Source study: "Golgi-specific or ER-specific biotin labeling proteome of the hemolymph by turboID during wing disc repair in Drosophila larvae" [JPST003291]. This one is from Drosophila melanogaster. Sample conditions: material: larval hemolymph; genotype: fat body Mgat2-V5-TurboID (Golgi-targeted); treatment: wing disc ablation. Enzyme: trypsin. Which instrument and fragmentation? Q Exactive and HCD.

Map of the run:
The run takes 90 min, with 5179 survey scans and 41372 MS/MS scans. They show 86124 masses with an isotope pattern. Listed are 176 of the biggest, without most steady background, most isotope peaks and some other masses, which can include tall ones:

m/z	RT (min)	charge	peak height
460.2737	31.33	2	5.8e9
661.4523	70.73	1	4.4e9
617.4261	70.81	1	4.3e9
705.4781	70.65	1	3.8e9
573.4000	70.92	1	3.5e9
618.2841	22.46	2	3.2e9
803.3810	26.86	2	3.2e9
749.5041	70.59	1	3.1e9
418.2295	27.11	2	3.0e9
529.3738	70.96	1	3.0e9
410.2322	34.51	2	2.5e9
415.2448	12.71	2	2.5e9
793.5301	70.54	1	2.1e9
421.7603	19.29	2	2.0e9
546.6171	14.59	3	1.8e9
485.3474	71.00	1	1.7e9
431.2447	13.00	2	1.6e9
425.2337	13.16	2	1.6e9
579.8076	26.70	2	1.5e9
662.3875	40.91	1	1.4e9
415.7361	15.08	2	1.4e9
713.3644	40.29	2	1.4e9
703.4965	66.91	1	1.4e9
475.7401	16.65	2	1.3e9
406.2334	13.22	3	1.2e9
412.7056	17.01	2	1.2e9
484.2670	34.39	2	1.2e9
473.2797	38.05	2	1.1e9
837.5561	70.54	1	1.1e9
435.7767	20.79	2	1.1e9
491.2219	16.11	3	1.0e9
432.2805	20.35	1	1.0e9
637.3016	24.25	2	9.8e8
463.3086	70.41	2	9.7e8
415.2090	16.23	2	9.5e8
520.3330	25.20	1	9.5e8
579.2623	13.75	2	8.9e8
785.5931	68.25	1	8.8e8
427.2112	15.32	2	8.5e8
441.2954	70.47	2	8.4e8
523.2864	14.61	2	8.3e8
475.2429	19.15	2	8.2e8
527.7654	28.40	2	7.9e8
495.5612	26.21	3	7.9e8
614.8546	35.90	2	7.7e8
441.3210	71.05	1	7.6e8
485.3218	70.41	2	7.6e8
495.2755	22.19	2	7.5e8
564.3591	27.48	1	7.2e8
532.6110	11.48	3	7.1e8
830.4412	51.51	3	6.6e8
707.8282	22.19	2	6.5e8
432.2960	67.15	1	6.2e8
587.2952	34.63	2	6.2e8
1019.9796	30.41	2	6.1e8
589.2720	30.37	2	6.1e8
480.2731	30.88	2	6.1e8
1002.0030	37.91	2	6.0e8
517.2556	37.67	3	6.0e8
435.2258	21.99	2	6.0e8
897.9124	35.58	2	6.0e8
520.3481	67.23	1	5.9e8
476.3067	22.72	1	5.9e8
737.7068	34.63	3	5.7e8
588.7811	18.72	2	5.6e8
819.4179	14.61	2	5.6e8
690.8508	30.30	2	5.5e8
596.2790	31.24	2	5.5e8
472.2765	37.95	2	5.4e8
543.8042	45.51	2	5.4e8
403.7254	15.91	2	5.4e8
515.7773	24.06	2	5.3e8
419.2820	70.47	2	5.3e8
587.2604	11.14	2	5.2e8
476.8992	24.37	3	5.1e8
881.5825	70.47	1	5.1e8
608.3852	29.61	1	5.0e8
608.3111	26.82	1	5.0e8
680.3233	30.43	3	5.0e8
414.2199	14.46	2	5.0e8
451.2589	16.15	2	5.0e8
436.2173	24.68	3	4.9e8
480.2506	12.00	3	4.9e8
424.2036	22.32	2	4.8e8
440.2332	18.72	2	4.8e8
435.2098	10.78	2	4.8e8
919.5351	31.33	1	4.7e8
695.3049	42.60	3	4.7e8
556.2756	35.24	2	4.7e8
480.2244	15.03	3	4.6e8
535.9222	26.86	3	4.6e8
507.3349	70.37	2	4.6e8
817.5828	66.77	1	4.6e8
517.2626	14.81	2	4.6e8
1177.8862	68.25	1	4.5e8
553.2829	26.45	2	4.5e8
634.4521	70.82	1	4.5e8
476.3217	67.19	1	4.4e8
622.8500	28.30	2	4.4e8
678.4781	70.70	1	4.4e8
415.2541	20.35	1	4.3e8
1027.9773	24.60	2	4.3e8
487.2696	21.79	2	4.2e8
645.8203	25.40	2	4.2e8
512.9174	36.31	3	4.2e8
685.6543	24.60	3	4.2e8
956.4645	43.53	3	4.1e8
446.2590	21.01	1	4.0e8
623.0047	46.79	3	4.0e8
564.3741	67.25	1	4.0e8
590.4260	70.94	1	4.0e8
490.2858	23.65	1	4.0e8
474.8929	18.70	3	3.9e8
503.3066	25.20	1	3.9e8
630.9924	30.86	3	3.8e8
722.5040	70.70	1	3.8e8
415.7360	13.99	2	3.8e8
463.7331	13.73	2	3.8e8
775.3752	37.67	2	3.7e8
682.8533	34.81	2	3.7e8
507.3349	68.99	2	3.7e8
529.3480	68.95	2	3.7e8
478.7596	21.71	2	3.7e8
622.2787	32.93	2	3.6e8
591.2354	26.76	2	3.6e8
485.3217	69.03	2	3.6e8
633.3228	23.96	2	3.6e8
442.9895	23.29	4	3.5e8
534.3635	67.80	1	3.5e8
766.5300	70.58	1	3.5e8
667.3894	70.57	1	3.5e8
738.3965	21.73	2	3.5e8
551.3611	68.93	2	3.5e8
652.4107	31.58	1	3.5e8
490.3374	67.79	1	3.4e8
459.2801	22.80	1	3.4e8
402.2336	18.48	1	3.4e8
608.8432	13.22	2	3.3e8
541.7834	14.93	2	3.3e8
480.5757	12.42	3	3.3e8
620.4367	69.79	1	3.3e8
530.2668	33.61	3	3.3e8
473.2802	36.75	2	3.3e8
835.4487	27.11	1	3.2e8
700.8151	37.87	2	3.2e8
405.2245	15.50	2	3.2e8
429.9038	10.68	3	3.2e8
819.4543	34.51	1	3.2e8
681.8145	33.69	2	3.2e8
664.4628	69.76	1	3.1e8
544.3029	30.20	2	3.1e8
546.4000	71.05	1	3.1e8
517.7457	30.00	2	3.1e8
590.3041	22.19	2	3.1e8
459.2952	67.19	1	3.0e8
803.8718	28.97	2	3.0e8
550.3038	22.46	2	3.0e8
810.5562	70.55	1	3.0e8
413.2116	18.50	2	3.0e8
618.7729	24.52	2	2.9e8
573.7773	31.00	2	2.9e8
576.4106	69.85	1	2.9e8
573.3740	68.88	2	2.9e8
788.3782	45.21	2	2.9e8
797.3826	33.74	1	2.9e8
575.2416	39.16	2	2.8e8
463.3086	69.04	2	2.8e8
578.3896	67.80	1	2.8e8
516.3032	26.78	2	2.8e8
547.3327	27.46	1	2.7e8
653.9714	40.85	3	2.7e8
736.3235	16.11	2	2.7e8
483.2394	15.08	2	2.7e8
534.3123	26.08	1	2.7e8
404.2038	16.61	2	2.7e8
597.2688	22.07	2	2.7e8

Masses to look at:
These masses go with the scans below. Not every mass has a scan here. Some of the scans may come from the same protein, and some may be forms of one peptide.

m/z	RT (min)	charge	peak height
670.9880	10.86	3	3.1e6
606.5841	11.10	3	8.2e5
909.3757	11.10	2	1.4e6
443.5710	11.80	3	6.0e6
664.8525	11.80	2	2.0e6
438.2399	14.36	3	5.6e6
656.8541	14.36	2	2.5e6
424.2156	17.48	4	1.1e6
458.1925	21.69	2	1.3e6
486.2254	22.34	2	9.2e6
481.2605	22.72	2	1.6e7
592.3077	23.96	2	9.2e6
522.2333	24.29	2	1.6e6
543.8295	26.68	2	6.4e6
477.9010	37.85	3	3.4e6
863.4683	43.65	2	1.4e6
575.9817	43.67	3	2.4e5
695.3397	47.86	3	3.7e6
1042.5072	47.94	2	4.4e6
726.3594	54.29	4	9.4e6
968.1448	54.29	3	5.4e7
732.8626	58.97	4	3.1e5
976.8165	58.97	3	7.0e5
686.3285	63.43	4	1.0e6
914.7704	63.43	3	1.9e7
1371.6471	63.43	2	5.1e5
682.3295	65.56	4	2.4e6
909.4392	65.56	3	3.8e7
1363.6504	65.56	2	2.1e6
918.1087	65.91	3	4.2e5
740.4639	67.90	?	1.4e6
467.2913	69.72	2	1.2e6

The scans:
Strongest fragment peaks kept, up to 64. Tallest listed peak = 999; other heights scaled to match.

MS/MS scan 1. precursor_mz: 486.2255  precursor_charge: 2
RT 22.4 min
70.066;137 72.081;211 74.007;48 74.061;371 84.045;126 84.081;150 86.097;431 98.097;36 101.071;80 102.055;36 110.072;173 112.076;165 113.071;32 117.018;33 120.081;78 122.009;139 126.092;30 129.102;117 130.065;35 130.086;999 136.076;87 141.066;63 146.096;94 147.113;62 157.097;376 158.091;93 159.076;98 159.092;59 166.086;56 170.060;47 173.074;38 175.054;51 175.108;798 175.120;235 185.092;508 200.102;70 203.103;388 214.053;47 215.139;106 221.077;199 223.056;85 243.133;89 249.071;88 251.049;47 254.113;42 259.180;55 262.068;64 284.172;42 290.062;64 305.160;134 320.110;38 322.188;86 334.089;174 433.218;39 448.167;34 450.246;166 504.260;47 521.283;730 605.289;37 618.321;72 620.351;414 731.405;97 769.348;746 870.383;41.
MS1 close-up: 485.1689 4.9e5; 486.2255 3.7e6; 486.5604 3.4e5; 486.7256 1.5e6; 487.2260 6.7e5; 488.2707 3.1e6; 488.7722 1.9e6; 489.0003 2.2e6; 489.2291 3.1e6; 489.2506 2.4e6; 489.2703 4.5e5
Possible identities:
  TTC[+45.9877]VAQFR [very likely]
Protein: LP21446p (Dmel\CG18563, Q9VJD6)
Assignments:
mz,ion
175.120,y1
322.188,y2
450.246,y3
521.283,y4
620.351,y5
769.348,y6
203.103,b2
158.091,y1-NH3
305.160,y2-NH3
433.218,y3-NH3
504.260,y4-NH3
185.092,b2-H2O
334.089,b3-H2O
74.061,a1
175.108,a2
200.102,internal AQ
221.077,internal C[+45.9877]V-CO
223.056,internal TC[+45.9877]-CO
249.071,internal C[+45.9877]V
251.049,internal TC[+45.9877]
320.110,internal C[+45.9877]VA
448.167,internal C[+45.9877]VAQ
72.081,immonium V
84.045,immonium Q-NH3
101.071,immonium Q
120.081,immonium F

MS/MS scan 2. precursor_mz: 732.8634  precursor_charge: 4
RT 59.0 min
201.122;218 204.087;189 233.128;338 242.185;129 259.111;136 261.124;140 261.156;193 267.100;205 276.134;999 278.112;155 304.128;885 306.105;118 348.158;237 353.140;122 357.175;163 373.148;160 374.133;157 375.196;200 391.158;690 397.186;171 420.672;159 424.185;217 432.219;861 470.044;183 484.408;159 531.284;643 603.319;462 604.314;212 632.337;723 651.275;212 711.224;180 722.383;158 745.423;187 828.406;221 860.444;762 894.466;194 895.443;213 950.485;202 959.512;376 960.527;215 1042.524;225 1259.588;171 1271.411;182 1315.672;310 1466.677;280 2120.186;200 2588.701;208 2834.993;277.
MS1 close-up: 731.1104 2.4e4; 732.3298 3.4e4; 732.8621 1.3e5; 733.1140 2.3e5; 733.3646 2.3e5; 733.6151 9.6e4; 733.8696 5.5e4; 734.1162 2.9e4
Possible identities:
  [+26.0157]-NYSPYYNTIDDLKDQIVDLTVGNNK [very likely]
Protein: Keratin, type I cytoskeletal 9 (KRT9, P35527, Homo sapiens) (or a close relative), a common contaminant
Assignments:
mz,ion
261.156,y2
375.196,y3
432.219,y4
531.284,y5
632.337,y6
745.423,y7
860.444,y8
959.512,y9
1315.672,y12
722.383,y13²⁺
304.128,b2
391.158,b3
651.275,b5
373.148,b3-H2O
374.133,b3-NH3
276.134,a2
201.122,internal TV
233.128,internal PY-CO
242.185,internal LK
261.124,internal PY
278.112,internal YN
357.175,internal DQI
424.185,internal PYY

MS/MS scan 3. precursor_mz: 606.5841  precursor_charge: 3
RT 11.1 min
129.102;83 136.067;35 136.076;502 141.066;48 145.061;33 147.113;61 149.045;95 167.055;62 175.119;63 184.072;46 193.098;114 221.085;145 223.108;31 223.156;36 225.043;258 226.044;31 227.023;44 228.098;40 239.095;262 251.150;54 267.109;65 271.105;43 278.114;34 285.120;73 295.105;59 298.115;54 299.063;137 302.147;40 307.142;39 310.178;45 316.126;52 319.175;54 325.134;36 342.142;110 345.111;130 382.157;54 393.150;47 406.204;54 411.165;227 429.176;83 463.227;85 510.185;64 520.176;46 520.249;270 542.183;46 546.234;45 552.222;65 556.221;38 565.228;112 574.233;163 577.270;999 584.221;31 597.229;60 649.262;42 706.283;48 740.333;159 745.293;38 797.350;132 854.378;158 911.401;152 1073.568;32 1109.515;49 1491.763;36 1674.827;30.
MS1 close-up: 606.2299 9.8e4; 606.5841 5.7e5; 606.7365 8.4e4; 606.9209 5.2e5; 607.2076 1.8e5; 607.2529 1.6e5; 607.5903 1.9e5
Possible identities:
  [+26.0157]-GGSGGSYGGGGSGGGYGGGSGSR [very likely]
Protein: Keratin, type I cytoskeletal 9 (KRT9, P35527, Homo sapiens) (or a close relative), a common contaminant
Assignments:
mz,ion
175.119,y1
319.175,y3
406.204,y4
463.227,y5
520.249,y6
577.270,y7
740.333,y8
797.350,y9
854.378,y10
911.401,y11
141.066,b2
228.098,b3
285.120,b4
342.142,b5
429.176,b6
649.262,b8
706.283,b9
302.147,y3-NH3
267.109,b4-H2O
411.165,b6-H2O
745.293,b10-H2O
145.061,internal GS
278.114,internal YGG
136.076,immonium Y

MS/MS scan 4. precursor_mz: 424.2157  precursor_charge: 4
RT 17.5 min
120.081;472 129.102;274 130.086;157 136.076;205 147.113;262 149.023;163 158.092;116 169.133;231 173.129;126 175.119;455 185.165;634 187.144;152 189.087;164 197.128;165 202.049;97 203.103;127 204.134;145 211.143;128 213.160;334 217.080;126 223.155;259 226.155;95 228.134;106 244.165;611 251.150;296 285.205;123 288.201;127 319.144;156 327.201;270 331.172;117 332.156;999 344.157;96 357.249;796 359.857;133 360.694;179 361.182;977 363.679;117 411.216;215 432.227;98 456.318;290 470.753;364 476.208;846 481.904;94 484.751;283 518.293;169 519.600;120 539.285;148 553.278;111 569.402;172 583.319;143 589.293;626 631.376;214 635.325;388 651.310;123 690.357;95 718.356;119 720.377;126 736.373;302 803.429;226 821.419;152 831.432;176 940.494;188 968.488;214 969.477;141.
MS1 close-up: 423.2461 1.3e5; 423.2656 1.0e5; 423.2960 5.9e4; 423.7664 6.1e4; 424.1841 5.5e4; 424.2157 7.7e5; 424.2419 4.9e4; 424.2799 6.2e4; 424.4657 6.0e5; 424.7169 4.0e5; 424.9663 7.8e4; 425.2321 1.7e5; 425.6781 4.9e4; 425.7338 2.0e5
Possible identities:
  HLTRPDTFHLDGER [near certain]
Protein: Serpin 4 (Spn42Da, Q7K8Y5)
Assignments:
mz,ion
175.119,y1
361.182,y3
476.208,y4
589.293,y5
363.679,y6²⁺
481.904,y12³⁺
519.600,y13³⁺
251.150,b2
720.377,b6
360.694,b6²⁺
821.419,b7
411.216,b7²⁺
968.488,b8
484.751,b8²⁺
553.278,b9²⁺
158.092,y1-NH3
344.157,y3-NH3
223.155,a2
940.494,a8
120.081,immonium F

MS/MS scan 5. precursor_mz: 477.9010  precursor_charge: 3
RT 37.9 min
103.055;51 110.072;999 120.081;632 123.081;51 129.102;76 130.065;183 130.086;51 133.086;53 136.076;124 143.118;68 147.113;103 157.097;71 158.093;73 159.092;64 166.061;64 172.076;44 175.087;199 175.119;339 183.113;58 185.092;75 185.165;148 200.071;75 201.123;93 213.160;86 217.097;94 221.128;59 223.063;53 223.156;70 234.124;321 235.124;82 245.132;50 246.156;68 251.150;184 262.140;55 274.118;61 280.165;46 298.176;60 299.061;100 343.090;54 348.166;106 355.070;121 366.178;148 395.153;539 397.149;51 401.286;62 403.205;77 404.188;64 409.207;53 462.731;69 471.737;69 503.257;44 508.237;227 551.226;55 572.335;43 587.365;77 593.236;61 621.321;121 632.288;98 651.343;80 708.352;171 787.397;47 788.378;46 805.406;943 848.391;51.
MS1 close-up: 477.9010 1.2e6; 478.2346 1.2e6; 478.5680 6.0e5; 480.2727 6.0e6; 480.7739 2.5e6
Possible identities:
  NFDLHPSLIC[+45.9877]AR [very likely]
Protein: LP21446p (Dmel\CG18563, Q9VJD6)
Assignments:
mz,ion
175.119,y1
246.156,y2
395.153,y3
508.237,y4
621.321,y5
708.352,y6
805.406,y7
403.205,y7²⁺
471.737,y8²⁺
462.731,b8²⁺
158.093,y1-NH3
787.397,y7-H2O
788.378,y7-NH3
234.124,a2
157.097,internal PS-CO
183.113,internal SL-H2O
185.092,internal PS
201.123,internal SL
223.156,internal LH-CO
251.150,internal LH
280.165,internal PSL-H2O
298.176,internal PSL
366.178,internal DLH
110.072,immonium H
120.081,immonium F

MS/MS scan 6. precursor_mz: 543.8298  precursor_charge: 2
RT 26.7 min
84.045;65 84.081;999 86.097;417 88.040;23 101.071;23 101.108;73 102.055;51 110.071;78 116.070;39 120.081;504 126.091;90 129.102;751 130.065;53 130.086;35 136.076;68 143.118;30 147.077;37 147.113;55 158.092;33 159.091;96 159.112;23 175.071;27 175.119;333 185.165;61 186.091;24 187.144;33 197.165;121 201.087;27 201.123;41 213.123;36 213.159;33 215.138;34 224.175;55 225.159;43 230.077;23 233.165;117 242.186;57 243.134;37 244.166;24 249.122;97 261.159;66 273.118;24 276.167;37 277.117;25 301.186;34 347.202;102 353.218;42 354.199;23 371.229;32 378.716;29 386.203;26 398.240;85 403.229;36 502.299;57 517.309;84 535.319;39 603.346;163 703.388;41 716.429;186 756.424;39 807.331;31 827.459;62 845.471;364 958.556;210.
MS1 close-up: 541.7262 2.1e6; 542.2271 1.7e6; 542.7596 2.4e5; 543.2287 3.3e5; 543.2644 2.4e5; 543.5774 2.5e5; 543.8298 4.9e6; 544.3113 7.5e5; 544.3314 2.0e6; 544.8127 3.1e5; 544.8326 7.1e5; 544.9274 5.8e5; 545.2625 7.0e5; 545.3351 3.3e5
Possible identities:
  KLELTVLDR [near certain]
Protein: LP21446p (Dmel\CG18563, Q9VJD6)
Assignments:
mz,ion
175.119,y1
403.229,y3
502.299,y4
603.346,y5
716.429,y6
845.471,y7
958.556,y8
242.186,b2
371.229,b3
158.092,y1-NH3
273.118,y2-NH3
386.203,y3-NH3
827.459,y7-H2O
224.175,b2-H2O
225.159,b2-NH3
353.218,b3-H2O
354.199,b3-NH3
101.108,a1
535.319,p-NH3²⁺
84.045,immonium E-H2O
84.081,immonium K-NH3
86.097,immonium L/I
88.040,immonium D
102.055,immonium E

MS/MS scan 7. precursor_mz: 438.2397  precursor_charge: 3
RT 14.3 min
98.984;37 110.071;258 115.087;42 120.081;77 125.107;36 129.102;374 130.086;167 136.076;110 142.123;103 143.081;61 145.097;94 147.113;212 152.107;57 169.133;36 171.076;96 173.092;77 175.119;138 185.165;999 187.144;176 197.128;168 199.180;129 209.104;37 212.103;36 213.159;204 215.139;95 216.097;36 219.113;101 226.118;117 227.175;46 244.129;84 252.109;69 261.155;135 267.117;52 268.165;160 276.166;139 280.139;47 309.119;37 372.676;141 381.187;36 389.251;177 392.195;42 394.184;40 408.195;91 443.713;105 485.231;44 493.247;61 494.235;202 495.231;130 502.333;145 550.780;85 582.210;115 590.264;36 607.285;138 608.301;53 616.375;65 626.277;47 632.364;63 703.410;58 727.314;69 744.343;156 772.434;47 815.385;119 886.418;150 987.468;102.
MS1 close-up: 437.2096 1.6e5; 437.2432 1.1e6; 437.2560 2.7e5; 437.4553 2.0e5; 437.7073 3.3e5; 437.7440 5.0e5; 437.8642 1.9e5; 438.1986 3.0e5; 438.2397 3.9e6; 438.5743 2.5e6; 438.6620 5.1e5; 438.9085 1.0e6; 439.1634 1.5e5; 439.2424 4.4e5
Possible identities:
  VILTAAHNTMNK [near certain]
Protein: LP21446p (Dmel\CG18563, Q9VJD6)
Assignments:
mz,ion
147.113,y1
261.155,y2
392.195,y3
493.247,y4
607.285,y5
744.343,y6
372.676,y6²⁺
815.385,y7
408.195,y7²⁺
886.418,y8
443.713,y8²⁺
987.468,y9
494.235,y9²⁺
550.780,y10²⁺
213.159,b2
129.102,y1-H2O
130.086,y1-NH3
244.129,y2-NH3
590.264,y5-NH3
727.314,y6-NH3
485.231,y9-H2O²⁺
185.165,a2
115.087,internal AA-CO
143.081,internal AA
145.097,internal TA-CO
173.092,internal TA
187.144,internal LT-CO
197.128,internal LT-H2O
199.180,internal IL-CO
209.104,internal AH
215.139,internal LT
216.097,internal NT
227.175,internal IL
252.109,internal HN
280.139,internal AAH
381.187,internal TAAH
394.184,internal AAHN
110.071,immonium H

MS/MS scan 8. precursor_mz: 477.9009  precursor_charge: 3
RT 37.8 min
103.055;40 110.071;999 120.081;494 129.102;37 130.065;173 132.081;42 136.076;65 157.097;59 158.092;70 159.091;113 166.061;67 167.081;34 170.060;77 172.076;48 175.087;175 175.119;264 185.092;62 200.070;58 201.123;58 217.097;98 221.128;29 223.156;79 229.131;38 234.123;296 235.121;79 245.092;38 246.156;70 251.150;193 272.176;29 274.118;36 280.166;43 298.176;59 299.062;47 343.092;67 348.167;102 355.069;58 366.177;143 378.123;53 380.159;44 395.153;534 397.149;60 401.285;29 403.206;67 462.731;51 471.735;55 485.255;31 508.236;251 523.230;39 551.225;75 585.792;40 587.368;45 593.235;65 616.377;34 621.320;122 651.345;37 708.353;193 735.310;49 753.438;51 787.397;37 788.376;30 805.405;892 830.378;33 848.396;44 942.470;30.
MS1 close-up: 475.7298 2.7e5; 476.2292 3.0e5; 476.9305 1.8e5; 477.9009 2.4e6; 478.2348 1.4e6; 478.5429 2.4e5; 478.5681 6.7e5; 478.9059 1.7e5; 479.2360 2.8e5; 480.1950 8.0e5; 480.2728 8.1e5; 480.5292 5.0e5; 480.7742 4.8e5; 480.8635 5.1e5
The same precursor as scan 5 and at about the same time. The peaks in common include that scan's y2, y3, y4, y5, y6, y7, y7²⁺ and y8²⁺.
Possible identities:
  NFDLHPSLIC[+45.9877]AR [very likely]
Protein: LP21446p (Dmel\CG18563, Q9VJD6)
Assignments:
mz,ion
175.119,y1
246.156,y2
395.153,y3
508.236,y4
621.320,y5
708.353,y6
805.405,y7
403.206,y7²⁺
942.470,y8
471.735,y8²⁺
585.792,y10²⁺
462.731,b8²⁺
158.092,y1-NH3
229.131,y2-NH3
378.123,y3-NH3
787.397,y7-H2O
788.376,y7-NH3
245.092,b2-NH3
234.123,a2
157.097,internal PS-CO
167.081,internal PS-H2O
185.092,internal PS
201.123,internal SL
223.156,internal LH-CO
235.121,internal HP
251.150,internal LH
280.166,internal PSL-H2O
298.176,internal PSL
366.177,internal DLH
110.071,immonium H
120.081,immonium F

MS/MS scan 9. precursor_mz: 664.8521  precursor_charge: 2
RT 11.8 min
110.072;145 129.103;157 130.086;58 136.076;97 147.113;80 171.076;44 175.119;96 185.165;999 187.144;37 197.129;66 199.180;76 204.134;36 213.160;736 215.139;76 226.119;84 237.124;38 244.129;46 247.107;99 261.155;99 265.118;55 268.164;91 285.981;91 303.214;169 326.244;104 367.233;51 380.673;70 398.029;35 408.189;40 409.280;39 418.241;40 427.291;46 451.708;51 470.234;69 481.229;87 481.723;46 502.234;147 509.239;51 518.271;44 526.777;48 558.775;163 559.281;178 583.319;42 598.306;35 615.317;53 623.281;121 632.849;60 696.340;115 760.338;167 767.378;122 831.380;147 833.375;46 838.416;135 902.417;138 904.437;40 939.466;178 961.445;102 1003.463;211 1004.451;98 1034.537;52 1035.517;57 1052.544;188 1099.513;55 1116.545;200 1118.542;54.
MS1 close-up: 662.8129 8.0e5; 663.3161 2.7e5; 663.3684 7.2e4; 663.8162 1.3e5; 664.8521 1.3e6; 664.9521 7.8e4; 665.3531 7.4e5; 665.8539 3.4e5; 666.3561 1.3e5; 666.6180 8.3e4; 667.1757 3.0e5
Relative to scan 7, this peptide measures about 15.99 Da heavier. The peaks in common include that scan's b2, y1 and y2. Shifted by that mass, divided by the ion's charge: scan 7's y3 to 408.189, y4 to 509.239, y5 to 623.281, y6 to 760.338, y6²⁺ to 380.673.
Possible identities:
  VILTAAHNTM[+15.9949]NK [near certain]
Protein: LP21446p (Dmel\CG18563, Q9VJD6)
Assignments:
mz,ion
147.113,y1
261.155,y2
408.189,y3
509.239,y4
623.281,y5
760.338,y6
380.673,y6²⁺
831.380,y7
902.417,y8
451.708,y8²⁺
1003.463,y9
502.234,y9²⁺
1116.545,y10
558.775,y10²⁺
615.317,y11²⁺
213.160,b2
326.244,b3
427.291,b4
129.103,y1-H2O
130.086,y1-NH3
244.129,y2-NH3
559.281,y5-CH4SO
696.340,y6-CH4SO
767.378,y7-CH4SO
838.416,y8-CH4SO
939.466,y9-CH4SO
470.234,y9-CH4SO²⁺
1052.544,y10-CH4SO
1099.513,y10-NH3
526.777,y10-CH4SO²⁺
583.319,y11-CH4SO²⁺
409.280,b4-H2O
185.165,a2
632.849,p-CH4SO²⁺
187.144,internal LT-CO
197.129,internal LT-H2O
215.139,internal LT
110.072,immonium H

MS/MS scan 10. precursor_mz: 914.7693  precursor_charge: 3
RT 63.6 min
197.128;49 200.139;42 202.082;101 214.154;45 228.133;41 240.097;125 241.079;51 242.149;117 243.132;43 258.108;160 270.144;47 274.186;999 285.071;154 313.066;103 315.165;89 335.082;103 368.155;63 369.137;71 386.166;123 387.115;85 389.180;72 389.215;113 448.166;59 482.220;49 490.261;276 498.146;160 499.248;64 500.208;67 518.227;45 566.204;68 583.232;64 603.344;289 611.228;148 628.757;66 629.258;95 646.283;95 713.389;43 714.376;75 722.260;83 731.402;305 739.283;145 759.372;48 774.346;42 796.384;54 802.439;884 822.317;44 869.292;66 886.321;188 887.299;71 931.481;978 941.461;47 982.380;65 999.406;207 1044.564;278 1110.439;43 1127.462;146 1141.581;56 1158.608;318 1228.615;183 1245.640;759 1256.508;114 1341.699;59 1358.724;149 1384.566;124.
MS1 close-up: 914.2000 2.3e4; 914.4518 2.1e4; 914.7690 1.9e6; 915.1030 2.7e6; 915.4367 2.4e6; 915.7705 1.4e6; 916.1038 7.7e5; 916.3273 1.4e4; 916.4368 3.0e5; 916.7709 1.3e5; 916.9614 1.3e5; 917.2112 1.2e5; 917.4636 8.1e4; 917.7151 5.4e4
Possible identities:
  YC[+45.9877]GQLQM[+15.9949]IQEQISNLEAQITDVR [very likely]
Protein: Keratin, type I cytoskeletal 9 (KRT9, P35527, Homo sapiens) (or a close relative), a common contaminant
Assignments:
mz,ion
274.186,y2
389.215,y3
490.261,y4
603.344,y5
731.402,y6
802.439,y7
931.481,y8
1044.564,y9
1158.608,y10
1245.640,y11
1358.724,y12
313.066,b2
498.146,b4
611.228,b5
739.283,b6
886.321,b7
999.406,b8
1127.462,b9
1256.508,b10
1384.566,b11
713.389,y6-H2O
714.376,y6-NH3
1141.581,y10-NH3
1228.615,y11-NH3
1341.699,y12-NH3
722.260,b6-NH3
869.292,b7-NH3
982.380,b8-NH3
1110.439,b9-NH3
285.071,a2
583.232,a5
200.139,internal NL-CO
202.082,internal SN
214.154,internal QL-CO
228.133,internal NL
240.097,internal QE-H2O
242.149,internal QL
243.132,internal LE
258.108,internal QE
315.165,internal ISN
335.082,internal C[+45.9877]GQ
368.155,internal QEQ-H2O
386.166,internal QEQ
448.166,internal C[+45.9877]GQL
499.248,internal IQEQ
518.227,internal M[+15.9949]IQE

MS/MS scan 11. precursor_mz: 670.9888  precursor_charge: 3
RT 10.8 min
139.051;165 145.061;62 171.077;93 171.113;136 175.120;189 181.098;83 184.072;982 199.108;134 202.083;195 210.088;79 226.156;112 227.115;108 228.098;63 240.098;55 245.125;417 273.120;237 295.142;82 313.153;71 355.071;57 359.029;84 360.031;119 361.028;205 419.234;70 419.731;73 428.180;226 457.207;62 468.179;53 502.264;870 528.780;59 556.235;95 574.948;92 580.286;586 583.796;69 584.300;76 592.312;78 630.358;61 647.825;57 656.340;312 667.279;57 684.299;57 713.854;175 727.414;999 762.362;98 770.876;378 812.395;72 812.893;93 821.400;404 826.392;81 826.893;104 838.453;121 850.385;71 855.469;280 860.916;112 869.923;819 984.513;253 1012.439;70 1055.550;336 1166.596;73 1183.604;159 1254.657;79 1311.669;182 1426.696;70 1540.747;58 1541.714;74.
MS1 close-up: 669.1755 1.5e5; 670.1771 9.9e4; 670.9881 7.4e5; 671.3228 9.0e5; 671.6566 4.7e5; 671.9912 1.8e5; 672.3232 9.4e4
Possible identities:
  GSGAPTNDGAQAEQPKPTER [near certain]
Protein: LP21446p (Dmel\CG18563, Q9VJD6)
Assignments:
mz,ion
175.120,y1
502.264,y4
630.358,y5
727.414,y6
855.469,y7
984.513,y8
1055.550,y9
1183.604,y10
592.312,y10²⁺
1254.657,y11
1311.669,y12
656.340,y12²⁺
1426.696,y13
713.854,y13²⁺
1540.747,y14
770.876,y14²⁺
821.400,y15²⁺
869.923,y16²⁺
145.061,b2
202.083,b3
273.120,b4
838.453,y7-NH3
419.234,y7-H2O²⁺
419.731,y7-NH3²⁺
1166.596,y10-NH3
583.796,y10-NH3²⁺
647.825,y12-NH3²⁺
762.362,y14-NH3²⁺
812.395,y15-H2O²⁺
812.893,y15-NH3²⁺
860.916,y16-H2O²⁺
184.072,b3-H2O
245.125,a4
171.113,internal PT-CO
181.098,internal PT-H2O
199.108,internal PT
226.156,internal PK
295.142,internal PTN-H2O
313.153,internal PTN
428.180,internal PTND
457.207,internal QAEQ
556.235,internal PTNDGA
584.300,y10-NH3²⁺+i

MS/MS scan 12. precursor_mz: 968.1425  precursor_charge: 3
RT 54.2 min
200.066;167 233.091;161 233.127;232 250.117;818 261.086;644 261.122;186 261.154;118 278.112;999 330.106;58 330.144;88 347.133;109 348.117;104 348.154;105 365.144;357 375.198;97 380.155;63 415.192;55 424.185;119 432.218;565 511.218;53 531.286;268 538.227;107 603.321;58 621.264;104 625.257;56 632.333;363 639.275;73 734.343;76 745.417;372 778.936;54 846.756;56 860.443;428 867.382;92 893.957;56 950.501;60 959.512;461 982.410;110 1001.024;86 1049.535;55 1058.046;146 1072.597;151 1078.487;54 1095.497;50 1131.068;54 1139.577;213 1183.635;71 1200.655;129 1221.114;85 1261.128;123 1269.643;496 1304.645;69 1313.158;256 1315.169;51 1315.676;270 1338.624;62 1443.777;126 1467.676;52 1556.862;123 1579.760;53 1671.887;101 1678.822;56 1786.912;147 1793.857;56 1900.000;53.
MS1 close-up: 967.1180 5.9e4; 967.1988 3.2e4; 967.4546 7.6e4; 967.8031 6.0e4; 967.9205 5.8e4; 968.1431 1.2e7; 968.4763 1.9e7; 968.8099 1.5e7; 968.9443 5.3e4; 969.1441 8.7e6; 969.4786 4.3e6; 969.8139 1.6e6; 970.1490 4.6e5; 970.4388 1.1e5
Compared with scan 2, the neutral mass is about 26.02 Da lighter. Shared peaks include that scan's y3, y4, y5, y6, y7, y8, y9 and y12. Shifted by that mass: that scan's b2 to 278.112, b3 to 365.144, b5 to 625.257.
Possible identities:
  NYSPYYNTIDDLKDQIVDLTVGNNK [near certain]
Protein: Keratin, type I cytoskeletal 9 (KRT9, P35527, Homo sapiens) (or a close relative), a common contaminant
Assignments:
mz,ion
261.154,y2
375.198,y3
432.218,y4
531.286,y5
632.333,y6
745.417,y7
860.443,y8
959.512,y9
1072.597,y10
1200.655,y11
1315.676,y12
1443.777,y13
1556.862,y14
778.936,y14²⁺
1671.887,y15
1786.912,y16
893.957,y16²⁺
1900.000,y17
950.501,y17²⁺
1001.024,y18²⁺
1058.046,y19²⁺
1139.577,y20²⁺
1221.114,y21²⁺
1269.643,y22²⁺
846.756,y22³⁺
1313.158,y23²⁺
278.112,b2
365.144,b3
625.257,b5
415.192,y4-NH3
1183.635,y11-NH3
1049.535,y19-NH3²⁺
1131.068,y20-NH3²⁺
1261.128,y22-NH3²⁺
1304.645,y23-NH3²⁺
261.086,b2-NH3
347.133,b3-H2O
348.117,b3-NH3
250.117,a2
233.127,internal PY-CO
261.122,internal PY
330.144,internal YSP-H2O
348.154,internal YSP
424.185,internal PYY
511.218,internal YSPY
538.227,internal PYYN
639.275,internal PYYNT

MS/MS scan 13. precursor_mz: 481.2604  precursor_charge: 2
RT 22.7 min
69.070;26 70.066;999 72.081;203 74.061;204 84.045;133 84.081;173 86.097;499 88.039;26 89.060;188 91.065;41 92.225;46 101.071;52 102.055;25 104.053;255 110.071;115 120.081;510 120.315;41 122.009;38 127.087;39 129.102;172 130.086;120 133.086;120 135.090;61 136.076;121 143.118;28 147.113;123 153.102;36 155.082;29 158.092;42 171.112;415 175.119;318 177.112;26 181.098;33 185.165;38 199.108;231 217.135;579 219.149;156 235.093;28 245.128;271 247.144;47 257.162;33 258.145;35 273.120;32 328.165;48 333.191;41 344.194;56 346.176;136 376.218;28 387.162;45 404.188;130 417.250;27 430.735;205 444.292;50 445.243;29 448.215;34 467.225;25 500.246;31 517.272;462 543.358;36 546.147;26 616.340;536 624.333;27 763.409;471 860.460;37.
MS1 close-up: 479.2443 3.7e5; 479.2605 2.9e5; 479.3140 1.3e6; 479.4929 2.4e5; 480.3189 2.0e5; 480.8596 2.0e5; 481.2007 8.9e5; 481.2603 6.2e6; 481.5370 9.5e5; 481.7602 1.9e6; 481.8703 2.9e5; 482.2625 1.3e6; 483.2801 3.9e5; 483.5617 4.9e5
Possible identities:
  TPFVLNDR [near certain]
Protein: LP21446p (Dmel\CG18563, Q9VJD6)
Assignments:
mz,ion
175.119,y1
404.188,y3
517.272,y4
616.340,y5
763.409,y6
860.460,y7
430.735,y7²⁺
199.108,b2
346.176,b3
445.243,b4
158.092,y1-NH3
273.120,y2-NH3
387.162,y3-NH3
500.246,y4-NH3
181.098,b2-H2O
328.165,b3-H2O
74.061,a1
171.112,a2
417.250,a4
217.135,internal PF-CO
219.149,internal FV-CO
245.128,internal PF
247.144,internal FV
344.194,internal PFV
70.066,immonium P
72.081,immonium V
86.097,immonium L/I
88.039,immonium D
120.081,immonium F

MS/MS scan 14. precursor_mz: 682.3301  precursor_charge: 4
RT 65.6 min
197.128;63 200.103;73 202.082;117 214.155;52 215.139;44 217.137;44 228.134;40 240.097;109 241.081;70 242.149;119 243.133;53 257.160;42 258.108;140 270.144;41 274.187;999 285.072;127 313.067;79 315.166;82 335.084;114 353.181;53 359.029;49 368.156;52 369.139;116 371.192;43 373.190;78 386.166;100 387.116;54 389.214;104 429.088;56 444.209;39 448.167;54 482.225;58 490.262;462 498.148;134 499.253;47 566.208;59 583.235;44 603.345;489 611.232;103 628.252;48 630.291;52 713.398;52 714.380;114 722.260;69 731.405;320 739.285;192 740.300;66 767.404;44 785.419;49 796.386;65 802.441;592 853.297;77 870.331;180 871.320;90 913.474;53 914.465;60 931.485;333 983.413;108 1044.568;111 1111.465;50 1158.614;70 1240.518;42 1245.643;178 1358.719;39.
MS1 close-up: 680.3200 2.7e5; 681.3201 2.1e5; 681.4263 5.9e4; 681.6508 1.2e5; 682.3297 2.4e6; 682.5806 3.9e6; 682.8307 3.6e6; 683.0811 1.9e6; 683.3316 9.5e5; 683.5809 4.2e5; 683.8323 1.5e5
Relative to scan 10, the neutral mass is about 15.99 Da lighter. Recurring here: scan 10's y5, y6, y7, y8, y9, y10, y11 and y12. Shifted by that mass: that scan's b7 to 870.331, b8 to 983.413, b9 to 1111.465, b10 to 1240.518.
Possible identities:
  YC[+45.9877]GQLQMIQEQISNLEAQITDVR [very likely]
Protein: Keratin, type I cytoskeletal 9 (KRT9, P35527, Homo sapiens) (or a close relative), a common contaminant
Assignments:
mz,ion
274.187,y2
389.214,y3
490.262,y4
603.345,y5
731.405,y6
802.441,y7
931.485,y8
1044.568,y9
1158.614,y10
1245.643,y11
1358.719,y12
313.067,b2
498.148,b4
611.232,b5
739.285,b6
870.331,b7
983.413,b8
1111.465,b9
1240.518,b10
257.160,y2-NH3
713.398,y6-H2O
714.380,y6-NH3
785.419,y7-NH3
913.474,y8-H2O
914.465,y8-NH3
722.260,b6-NH3
853.297,b7-NH3
285.072,a2
583.235,a5
197.128,internal IT-H2O
200.103,internal AQ
202.082,internal SN
214.155,internal QL-CO
215.139,internal IT
228.134,internal NL
240.097,internal QE-H2O
242.149,internal QL
243.133,internal LE
258.108,internal QE
315.166,internal ISN
335.084,internal C[+45.9877]GQ
353.181,internal IQE-H2O
368.156,internal QEQ-H2O
371.192,internal IQE
373.190,internal LQM
386.166,internal QEQ
444.209,internal SNLE
448.167,internal C[+45.9877]GQL
499.253,internal IQEQ

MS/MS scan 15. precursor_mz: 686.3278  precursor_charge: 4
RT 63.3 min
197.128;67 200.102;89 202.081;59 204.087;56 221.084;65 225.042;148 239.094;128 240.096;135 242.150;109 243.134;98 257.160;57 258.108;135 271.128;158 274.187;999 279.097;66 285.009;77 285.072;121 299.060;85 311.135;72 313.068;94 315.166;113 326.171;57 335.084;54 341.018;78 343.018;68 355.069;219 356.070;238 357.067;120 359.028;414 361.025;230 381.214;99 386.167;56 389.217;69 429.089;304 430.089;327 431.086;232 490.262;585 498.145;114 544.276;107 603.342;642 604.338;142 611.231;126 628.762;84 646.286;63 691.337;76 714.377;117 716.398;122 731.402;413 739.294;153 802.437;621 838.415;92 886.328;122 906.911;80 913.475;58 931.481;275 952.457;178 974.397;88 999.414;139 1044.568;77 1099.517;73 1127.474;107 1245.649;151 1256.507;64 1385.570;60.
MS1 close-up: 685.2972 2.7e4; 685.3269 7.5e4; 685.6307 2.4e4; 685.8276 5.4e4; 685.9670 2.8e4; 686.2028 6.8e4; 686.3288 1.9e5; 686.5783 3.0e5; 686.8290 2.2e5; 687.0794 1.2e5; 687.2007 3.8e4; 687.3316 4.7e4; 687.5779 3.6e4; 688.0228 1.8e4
Same neutral mass as scan 10, in a different charge state and at about the same time. The peaks in common include scan 10's y3, y4, y5, y6, y7, y8, y9 and y11.
Possible identities:
  YC[+45.9877]GQLQM[+15.9949]IQEQISNLEAQITDVR [very likely]
Protein: Keratin, type I cytoskeletal 9 (KRT9, P35527, Homo sapiens) (or a close relative), a common contaminant
Assignments:
mz,ion
274.187,y2
389.217,y3
490.262,y4
603.342,y5
731.402,y6
802.437,y7
931.481,y8
1044.568,y9
1245.649,y11
313.068,b2
498.145,b4
611.231,b5
739.294,b6
886.328,b7
999.414,b8
1127.474,b9
1256.507,b10
257.160,y2-NH3
714.377,y6-NH3
913.475,y8-H2O
285.072,a2
200.102,internal AQ
202.081,internal SN
240.096,internal QE-H2O
242.150,internal QL
243.134,internal LE
258.108,internal QE
315.166,internal ISN
335.084,internal C[+45.9877]GQ
386.167,internal QEQ

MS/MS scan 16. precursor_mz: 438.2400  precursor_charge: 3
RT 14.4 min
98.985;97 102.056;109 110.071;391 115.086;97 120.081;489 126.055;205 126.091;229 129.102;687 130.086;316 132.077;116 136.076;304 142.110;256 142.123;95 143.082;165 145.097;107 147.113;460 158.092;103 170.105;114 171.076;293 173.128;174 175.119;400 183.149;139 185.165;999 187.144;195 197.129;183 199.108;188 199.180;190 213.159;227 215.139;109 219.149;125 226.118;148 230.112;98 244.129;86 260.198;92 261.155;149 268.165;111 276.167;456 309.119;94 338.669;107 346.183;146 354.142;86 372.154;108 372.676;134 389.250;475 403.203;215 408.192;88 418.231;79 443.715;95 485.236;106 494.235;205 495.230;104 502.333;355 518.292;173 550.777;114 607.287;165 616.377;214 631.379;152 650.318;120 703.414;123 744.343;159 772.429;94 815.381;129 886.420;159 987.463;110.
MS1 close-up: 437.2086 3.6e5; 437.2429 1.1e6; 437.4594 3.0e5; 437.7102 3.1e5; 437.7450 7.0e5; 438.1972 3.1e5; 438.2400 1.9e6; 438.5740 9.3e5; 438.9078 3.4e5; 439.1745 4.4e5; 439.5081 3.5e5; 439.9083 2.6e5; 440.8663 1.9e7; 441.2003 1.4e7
The same precursor as scan 7 and at about the same time. The peaks in common include scan 7's y6²⁺, y7, y7²⁺, y8, y8²⁺, y9, y9²⁺ and y10²⁺.
Possible identities:
  VILTAAHNTMNK [near certain]
Protein: LP21446p (Dmel\CG18563, Q9VJD6)
Assignments:
mz,ion
147.113,y1
261.155,y2
607.287,y5
744.343,y6
372.676,y6²⁺
815.381,y7
408.192,y7²⁺
886.420,y8
443.715,y8²⁺
987.463,y9
494.235,y9²⁺
550.777,y10²⁺
213.159,b2
129.102,y1-H2O
130.086,y1-NH3
244.129,y2-NH3
485.236,y9-H2O²⁺
185.165,a2
110.071,immonium H

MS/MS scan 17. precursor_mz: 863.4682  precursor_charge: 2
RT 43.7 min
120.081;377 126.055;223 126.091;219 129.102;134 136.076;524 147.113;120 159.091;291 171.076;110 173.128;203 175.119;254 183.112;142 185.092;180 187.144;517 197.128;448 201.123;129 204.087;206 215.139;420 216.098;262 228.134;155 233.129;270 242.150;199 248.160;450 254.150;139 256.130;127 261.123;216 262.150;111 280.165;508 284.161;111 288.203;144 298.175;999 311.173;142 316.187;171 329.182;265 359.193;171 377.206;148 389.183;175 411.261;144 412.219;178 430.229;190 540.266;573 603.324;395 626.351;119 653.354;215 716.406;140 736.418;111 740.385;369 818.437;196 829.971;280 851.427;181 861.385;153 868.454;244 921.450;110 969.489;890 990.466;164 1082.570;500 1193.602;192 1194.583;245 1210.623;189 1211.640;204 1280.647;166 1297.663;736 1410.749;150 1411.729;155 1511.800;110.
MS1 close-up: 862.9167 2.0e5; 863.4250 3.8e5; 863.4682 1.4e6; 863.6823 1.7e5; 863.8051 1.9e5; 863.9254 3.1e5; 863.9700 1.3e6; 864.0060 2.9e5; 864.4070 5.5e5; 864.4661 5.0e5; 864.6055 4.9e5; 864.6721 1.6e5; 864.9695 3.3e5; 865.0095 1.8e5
Possible identities:
  LTTLSQITQSLYETK [near certain]
Protein: Serpin 4 (Spn42Da, Q7K8Y5)
Assignments:
mz,ion
147.113,y1
248.160,y2
377.206,y3
540.266,y4
653.354,y5
740.385,y6
868.454,y7
969.489,y8
1082.570,y9
1210.623,y10
1297.663,y11
1410.749,y12
1511.800,y13
215.139,b2
316.187,b3
129.102,y1-H2O
359.193,y3-H2O
851.427,y7-NH3
1193.602,y10-NH3
1280.647,y11-NH3
197.128,b2-H2O
298.175,b3-H2O
411.261,b4-H2O
626.351,b6-H2O
187.144,a2
173.128,internal LS-CO
183.112,internal LS-H2O
201.123,internal LS
216.098,internal SQ
242.150,internal QI
311.173,internal LSQ-H2O
329.182,internal LSQ
430.229,internal TLSQ
136.076,immonium Y

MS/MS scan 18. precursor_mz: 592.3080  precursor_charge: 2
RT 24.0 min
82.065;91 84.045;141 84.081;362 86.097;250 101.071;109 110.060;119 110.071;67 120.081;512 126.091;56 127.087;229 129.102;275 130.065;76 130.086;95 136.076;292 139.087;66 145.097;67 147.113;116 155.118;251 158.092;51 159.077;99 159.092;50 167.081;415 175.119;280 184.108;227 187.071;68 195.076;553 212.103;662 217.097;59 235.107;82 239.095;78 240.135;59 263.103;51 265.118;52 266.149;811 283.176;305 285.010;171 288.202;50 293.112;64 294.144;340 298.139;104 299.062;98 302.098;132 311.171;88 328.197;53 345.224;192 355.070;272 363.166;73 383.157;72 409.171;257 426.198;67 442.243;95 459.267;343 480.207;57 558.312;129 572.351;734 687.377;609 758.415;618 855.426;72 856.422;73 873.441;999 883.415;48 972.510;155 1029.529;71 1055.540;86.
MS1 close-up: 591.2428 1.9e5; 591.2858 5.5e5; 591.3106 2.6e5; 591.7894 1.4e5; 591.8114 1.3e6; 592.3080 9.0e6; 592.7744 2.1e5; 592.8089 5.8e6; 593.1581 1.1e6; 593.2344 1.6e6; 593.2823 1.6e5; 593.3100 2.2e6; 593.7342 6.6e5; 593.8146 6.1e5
Possible identities:
  [+26.0157]-QGVDADINGLR [likely]
Protein: Keratin, type I cytoskeletal 9 (KRT9, P35527, Homo sapiens) (or a close relative), a common contaminant, if the peptide is right
Assignments:
mz,ion
175.119,y1
288.202,y2
345.224,y3
459.267,y4
572.351,y5
687.377,y6
758.415,y7
873.441,y8
972.510,y9
1029.529,y10
212.103,b2
311.171,b3
426.198,b4
158.092,y1-NH3
328.197,y3-NH3
442.243,y4-NH3
855.426,y8-H2O
856.422,y8-NH3
195.076,b2-NH3
294.144,b3-NH3
409.171,b4-NH3
480.207,b5-NH3
127.087,a1
184.108,a2
283.176,a3
159.077,internal DA-CO
187.071,internal DA
302.098,internal DAD
84.045,immonium Q-NH3
86.097,immonium L/I
101.071,immonium Q

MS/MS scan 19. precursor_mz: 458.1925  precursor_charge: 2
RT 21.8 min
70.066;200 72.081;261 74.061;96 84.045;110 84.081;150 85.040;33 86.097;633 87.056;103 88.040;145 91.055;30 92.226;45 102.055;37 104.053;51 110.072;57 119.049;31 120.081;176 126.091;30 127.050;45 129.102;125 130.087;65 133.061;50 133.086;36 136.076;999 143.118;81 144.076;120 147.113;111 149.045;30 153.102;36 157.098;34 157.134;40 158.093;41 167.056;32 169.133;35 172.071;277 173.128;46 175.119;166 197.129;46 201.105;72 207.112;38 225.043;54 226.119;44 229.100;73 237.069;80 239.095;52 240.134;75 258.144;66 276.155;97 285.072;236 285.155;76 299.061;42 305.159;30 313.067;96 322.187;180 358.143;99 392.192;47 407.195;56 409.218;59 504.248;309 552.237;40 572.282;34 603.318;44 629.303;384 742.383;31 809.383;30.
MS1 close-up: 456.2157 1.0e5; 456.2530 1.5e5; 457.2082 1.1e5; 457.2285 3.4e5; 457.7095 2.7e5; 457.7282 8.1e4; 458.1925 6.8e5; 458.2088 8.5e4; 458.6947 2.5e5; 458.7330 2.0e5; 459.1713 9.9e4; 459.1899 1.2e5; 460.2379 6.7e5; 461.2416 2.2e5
Possible identities:
  YC[+45.9877]VPMEK [very likely]
Protein: LP21446p (Dmel\CG18563, Q9VJD6)
Assignments:
mz,ion
147.113,y1
276.155,y2
407.195,y3
504.248,y4
603.318,y5
313.067,b2
129.102,y1-H2O
130.087,y1-NH3
258.144,y2-H2O
285.072,a2
358.143,internal PME
70.066,immonium P
72.081,immonium V
84.045,immonium E-H2O
84.081,immonium K-NH3
102.055,immonium E
104.053,immonium M
136.076,immonium Y

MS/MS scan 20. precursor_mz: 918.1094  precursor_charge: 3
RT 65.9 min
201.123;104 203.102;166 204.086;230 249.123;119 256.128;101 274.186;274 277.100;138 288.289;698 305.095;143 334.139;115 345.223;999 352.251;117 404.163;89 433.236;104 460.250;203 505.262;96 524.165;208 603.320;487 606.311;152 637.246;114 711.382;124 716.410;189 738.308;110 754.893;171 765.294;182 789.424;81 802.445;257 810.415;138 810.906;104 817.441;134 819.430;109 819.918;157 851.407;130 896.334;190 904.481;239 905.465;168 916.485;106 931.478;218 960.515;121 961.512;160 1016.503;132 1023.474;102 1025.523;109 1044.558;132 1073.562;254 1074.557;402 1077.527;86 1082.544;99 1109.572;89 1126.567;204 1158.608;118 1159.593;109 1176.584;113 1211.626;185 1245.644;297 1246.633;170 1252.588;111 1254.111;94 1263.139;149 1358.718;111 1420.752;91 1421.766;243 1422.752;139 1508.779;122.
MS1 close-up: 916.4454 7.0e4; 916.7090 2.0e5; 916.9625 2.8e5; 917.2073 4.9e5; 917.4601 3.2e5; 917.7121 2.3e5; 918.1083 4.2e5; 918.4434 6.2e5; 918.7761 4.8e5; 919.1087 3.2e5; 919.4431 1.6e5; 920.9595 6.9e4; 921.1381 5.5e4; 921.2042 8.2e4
Possible identities:
  [+26.0157]-YC[+45.9877]GQLQMIQEQISNLEAQITDVR [toss-up]
Protein: Keratin, type I cytoskeletal 9 (KRT9, P35527, Homo sapiens) (or a close relative), a common contaminant, if the peptide is right
Assignments:
mz,ion
274.186,y2
802.445,y7
931.478,y8
1044.558,y9
1158.608,y10
1245.644,y11
1358.718,y12
524.165,b4
637.246,b5
765.294,b6
896.334,b7

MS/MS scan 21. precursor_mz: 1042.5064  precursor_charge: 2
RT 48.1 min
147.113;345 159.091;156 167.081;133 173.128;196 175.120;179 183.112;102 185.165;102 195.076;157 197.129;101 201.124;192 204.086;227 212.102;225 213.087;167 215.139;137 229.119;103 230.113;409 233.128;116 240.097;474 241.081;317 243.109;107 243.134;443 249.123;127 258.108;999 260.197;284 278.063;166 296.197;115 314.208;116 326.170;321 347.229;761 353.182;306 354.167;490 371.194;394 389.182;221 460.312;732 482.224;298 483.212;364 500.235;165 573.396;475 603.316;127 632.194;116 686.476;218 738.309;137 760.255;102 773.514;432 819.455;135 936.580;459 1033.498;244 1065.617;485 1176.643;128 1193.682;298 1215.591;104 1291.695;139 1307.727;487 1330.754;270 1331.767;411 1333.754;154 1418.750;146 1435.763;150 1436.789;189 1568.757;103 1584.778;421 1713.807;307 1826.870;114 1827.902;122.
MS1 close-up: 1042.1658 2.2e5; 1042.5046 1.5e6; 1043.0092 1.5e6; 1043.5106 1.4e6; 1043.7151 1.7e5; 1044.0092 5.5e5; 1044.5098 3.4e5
Possible identities:
  QEIEC[+45.9877]QNQEYSLLLSIK [very likely]
Protein: Keratin, type I cytoskeletal 9 (KRT9, P35527, Homo sapiens) (or a close relative), a common contaminant
Assignments:
mz,ion
147.113,y1
260.197,y2
347.229,y3
460.312,y4
573.396,y5
686.476,y6
773.514,y7
936.580,y8
1065.617,y9
1193.682,y10
1307.727,y11
1435.763,y12
1584.778,y13
1713.807,y14
258.108,b2
371.194,b3
500.235,b4
1176.643,y10-NH3
1418.750,y12-NH3
240.097,b2-H2O
241.081,b2-NH3
353.182,b3-H2O
354.167,b3-NH3
482.224,b4-H2O
483.212,b4-NH3
760.255,b6-NH3
230.113,a2
1033.498,p-H2O²⁺
173.128,internal SL-CO
183.112,internal SL-H2O
201.124,internal SL
215.139,internal EI-CO
243.109,internal QN
243.134,internal EI
278.063,internal C[+45.9877]Q
296.197,internal SLL-H2O
314.208,internal SLL

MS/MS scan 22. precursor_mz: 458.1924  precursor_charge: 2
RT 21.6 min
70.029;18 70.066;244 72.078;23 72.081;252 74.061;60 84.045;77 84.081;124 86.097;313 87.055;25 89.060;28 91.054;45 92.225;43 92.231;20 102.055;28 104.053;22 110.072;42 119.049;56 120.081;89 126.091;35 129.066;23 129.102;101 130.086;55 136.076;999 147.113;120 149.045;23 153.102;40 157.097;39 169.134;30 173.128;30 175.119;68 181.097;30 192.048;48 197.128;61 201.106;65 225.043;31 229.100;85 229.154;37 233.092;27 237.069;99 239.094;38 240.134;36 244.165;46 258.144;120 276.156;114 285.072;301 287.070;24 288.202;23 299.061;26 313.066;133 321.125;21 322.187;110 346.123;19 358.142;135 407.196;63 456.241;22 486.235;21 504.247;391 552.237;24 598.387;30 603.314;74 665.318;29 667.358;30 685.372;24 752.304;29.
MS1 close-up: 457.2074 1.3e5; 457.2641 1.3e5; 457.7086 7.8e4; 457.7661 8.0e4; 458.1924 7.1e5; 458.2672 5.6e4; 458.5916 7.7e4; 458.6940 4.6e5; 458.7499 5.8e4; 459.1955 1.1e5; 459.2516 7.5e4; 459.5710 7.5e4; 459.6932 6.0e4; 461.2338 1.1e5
Same precursor as scan 19 and at about the same time. Recurring here: that scan's b2, y1, y2, y3, y4 and y5.
Possible identities:
  YC[+45.9877]VPMEK [very likely]
Protein: LP21446p (Dmel\CG18563, Q9VJD6)
Assignments:
mz,ion
147.113,y1
276.156,y2
407.196,y3
504.247,y4
603.314,y5
752.304,y6
313.066,b2
129.102,y1-H2O
130.086,y1-NH3
258.144,y2-H2O
486.235,y4-H2O
285.072,a2
169.134,internal VP-CO
197.128,internal VP
201.106,internal PM-CO
229.100,internal PM
346.123,internal C[+45.9877]VP
358.142,internal PME
70.066,immonium P
72.081,immonium V
84.045,immonium E-H2O
84.081,immonium K-NH3
102.055,immonium E
104.053,immonium M
136.076,immonium Y

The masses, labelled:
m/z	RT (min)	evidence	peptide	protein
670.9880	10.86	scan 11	GSGAPTNDGAQAEQPKPTER	LP21446p (Q9VJD6)
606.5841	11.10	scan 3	[+26.0157]-GGSGGSYGGGGSGGGYGGGSGSR	KRT9 of Homo sapiens (or a close relative), a contaminant
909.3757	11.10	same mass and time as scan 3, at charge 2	[+26.0157]-GGSGGSYGGGGSGGGYGGGSGSR	KRT9 of Homo sapiens (or a close relative), a contaminant
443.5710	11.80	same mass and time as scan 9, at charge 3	VILTAAHNTM[+15.9949]NK	LP21446p (Q9VJD6)
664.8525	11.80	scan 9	VILTAAHNTM[+15.9949]NK	LP21446p (Q9VJD6)
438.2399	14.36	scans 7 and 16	VILTAAHNTMNK	LP21446p (Q9VJD6)
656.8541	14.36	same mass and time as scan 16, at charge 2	VILTAAHNTMNK	LP21446p (Q9VJD6)
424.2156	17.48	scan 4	HLTRPDTFHLDGER	Spn42Da
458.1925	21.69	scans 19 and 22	YC[+45.9877]VPMEK	LP21446p (Q9VJD6)
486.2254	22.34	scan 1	TTC[+45.9877]VAQFR	LP21446p (Q9VJD6)
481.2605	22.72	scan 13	TPFVLNDR	LP21446p (Q9VJD6)
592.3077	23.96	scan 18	[+26.0157]-QGVDADINGLR (uncertain)	KRT9 of Homo sapiens (or a close relative), a contaminant, if the peptide is right
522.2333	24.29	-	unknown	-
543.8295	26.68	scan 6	KLELTVLDR	LP21446p (Q9VJD6)
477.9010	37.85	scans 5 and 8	NFDLHPSLIC[+45.9877]AR	LP21446p (Q9VJD6)
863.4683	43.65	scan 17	LTTLSQITQSLYETK	Spn42Da
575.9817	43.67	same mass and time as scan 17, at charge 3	LTTLSQITQSLYETK	Spn42Da
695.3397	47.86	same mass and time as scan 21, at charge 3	QEIEC[+45.9877]QNQEYSLLLSIK	KRT9 of Homo sapiens (or a close relative), a contaminant
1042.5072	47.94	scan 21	QEIEC[+45.9877]QNQEYSLLLSIK	KRT9 of Homo sapiens (or a close relative), a contaminant
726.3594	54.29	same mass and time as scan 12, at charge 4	NYSPYYNTIDDLKDQIVDLTVGNNK	KRT9 of Homo sapiens (or a close relative), a contaminant
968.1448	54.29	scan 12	NYSPYYNTIDDLKDQIVDLTVGNNK	KRT9 of Homo sapiens (or a close relative), a contaminant
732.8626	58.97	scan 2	[+26.0157]-NYSPYYNTIDDLKDQIVDLTVGNNK	KRT9 of Homo sapiens (or a close relative), a contaminant
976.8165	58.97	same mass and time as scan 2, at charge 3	[+26.0157]-NYSPYYNTIDDLKDQIVDLTVGNNK	KRT9 of Homo sapiens (or a close relative), a contaminant
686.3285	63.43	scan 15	YC[+45.9877]GQLQM[+15.9949]IQEQISNLEAQITDVR	KRT9 of Homo sapiens (or a close relative), a contaminant
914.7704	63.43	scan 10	YC[+45.9877]GQLQM[+15.9949]IQEQISNLEAQITDVR	KRT9 of Homo sapiens (or a close relative), a contaminant
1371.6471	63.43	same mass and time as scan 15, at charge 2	YC[+45.9877]GQLQM[+15.9949]IQEQISNLEAQITDVR	KRT9 of Homo sapiens (or a close relative), a contaminant
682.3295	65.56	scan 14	YC[+45.9877]GQLQMIQEQISNLEAQITDVR	KRT9 of Homo sapiens (or a close relative), a contaminant
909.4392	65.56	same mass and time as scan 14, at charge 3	YC[+45.9877]GQLQMIQEQISNLEAQITDVR	KRT9 of Homo sapiens (or a close relative), a contaminant
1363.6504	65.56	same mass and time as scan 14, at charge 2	YC[+45.9877]GQLQMIQEQISNLEAQITDVR	KRT9 of Homo sapiens (or a close relative), a contaminant
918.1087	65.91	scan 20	[+26.0157]-YC[+45.9877]GQLQMIQEQISNLEAQITDVR (only a guess)	KRT9 of Homo sapiens (or a close relative), a contaminant, if the peptide is right
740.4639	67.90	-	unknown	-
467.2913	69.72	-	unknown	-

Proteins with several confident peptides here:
- Scans 1, 5, 6, 7, 8, 9, 11, 13, 16, 19 and 22: 7 peptides of LP21446p (Dmel\CG18563, Q9VJD6). These scans cover residues 23-29, 113-132, 168-179, 233-240, 279-295 and 302-313 of its 379 residues.
- Scans 2, 3, 10, 12, 14, 15 and 21: 4 peptides of Keratin, type I cytoskeletal 9 (KRT9, P35527, Homo sapiens), a common contaminant. These scans cover residues 200-224, 405-444 and 491-513 of its 623 residues. Scans 18 and 20 may belong here too.
- Scans 4 and 17: 2 peptides of Serpin 4 (Spn42Da, Q7K8Y5). These scans cover residues 213-226 and 283-297 of its 424 residues.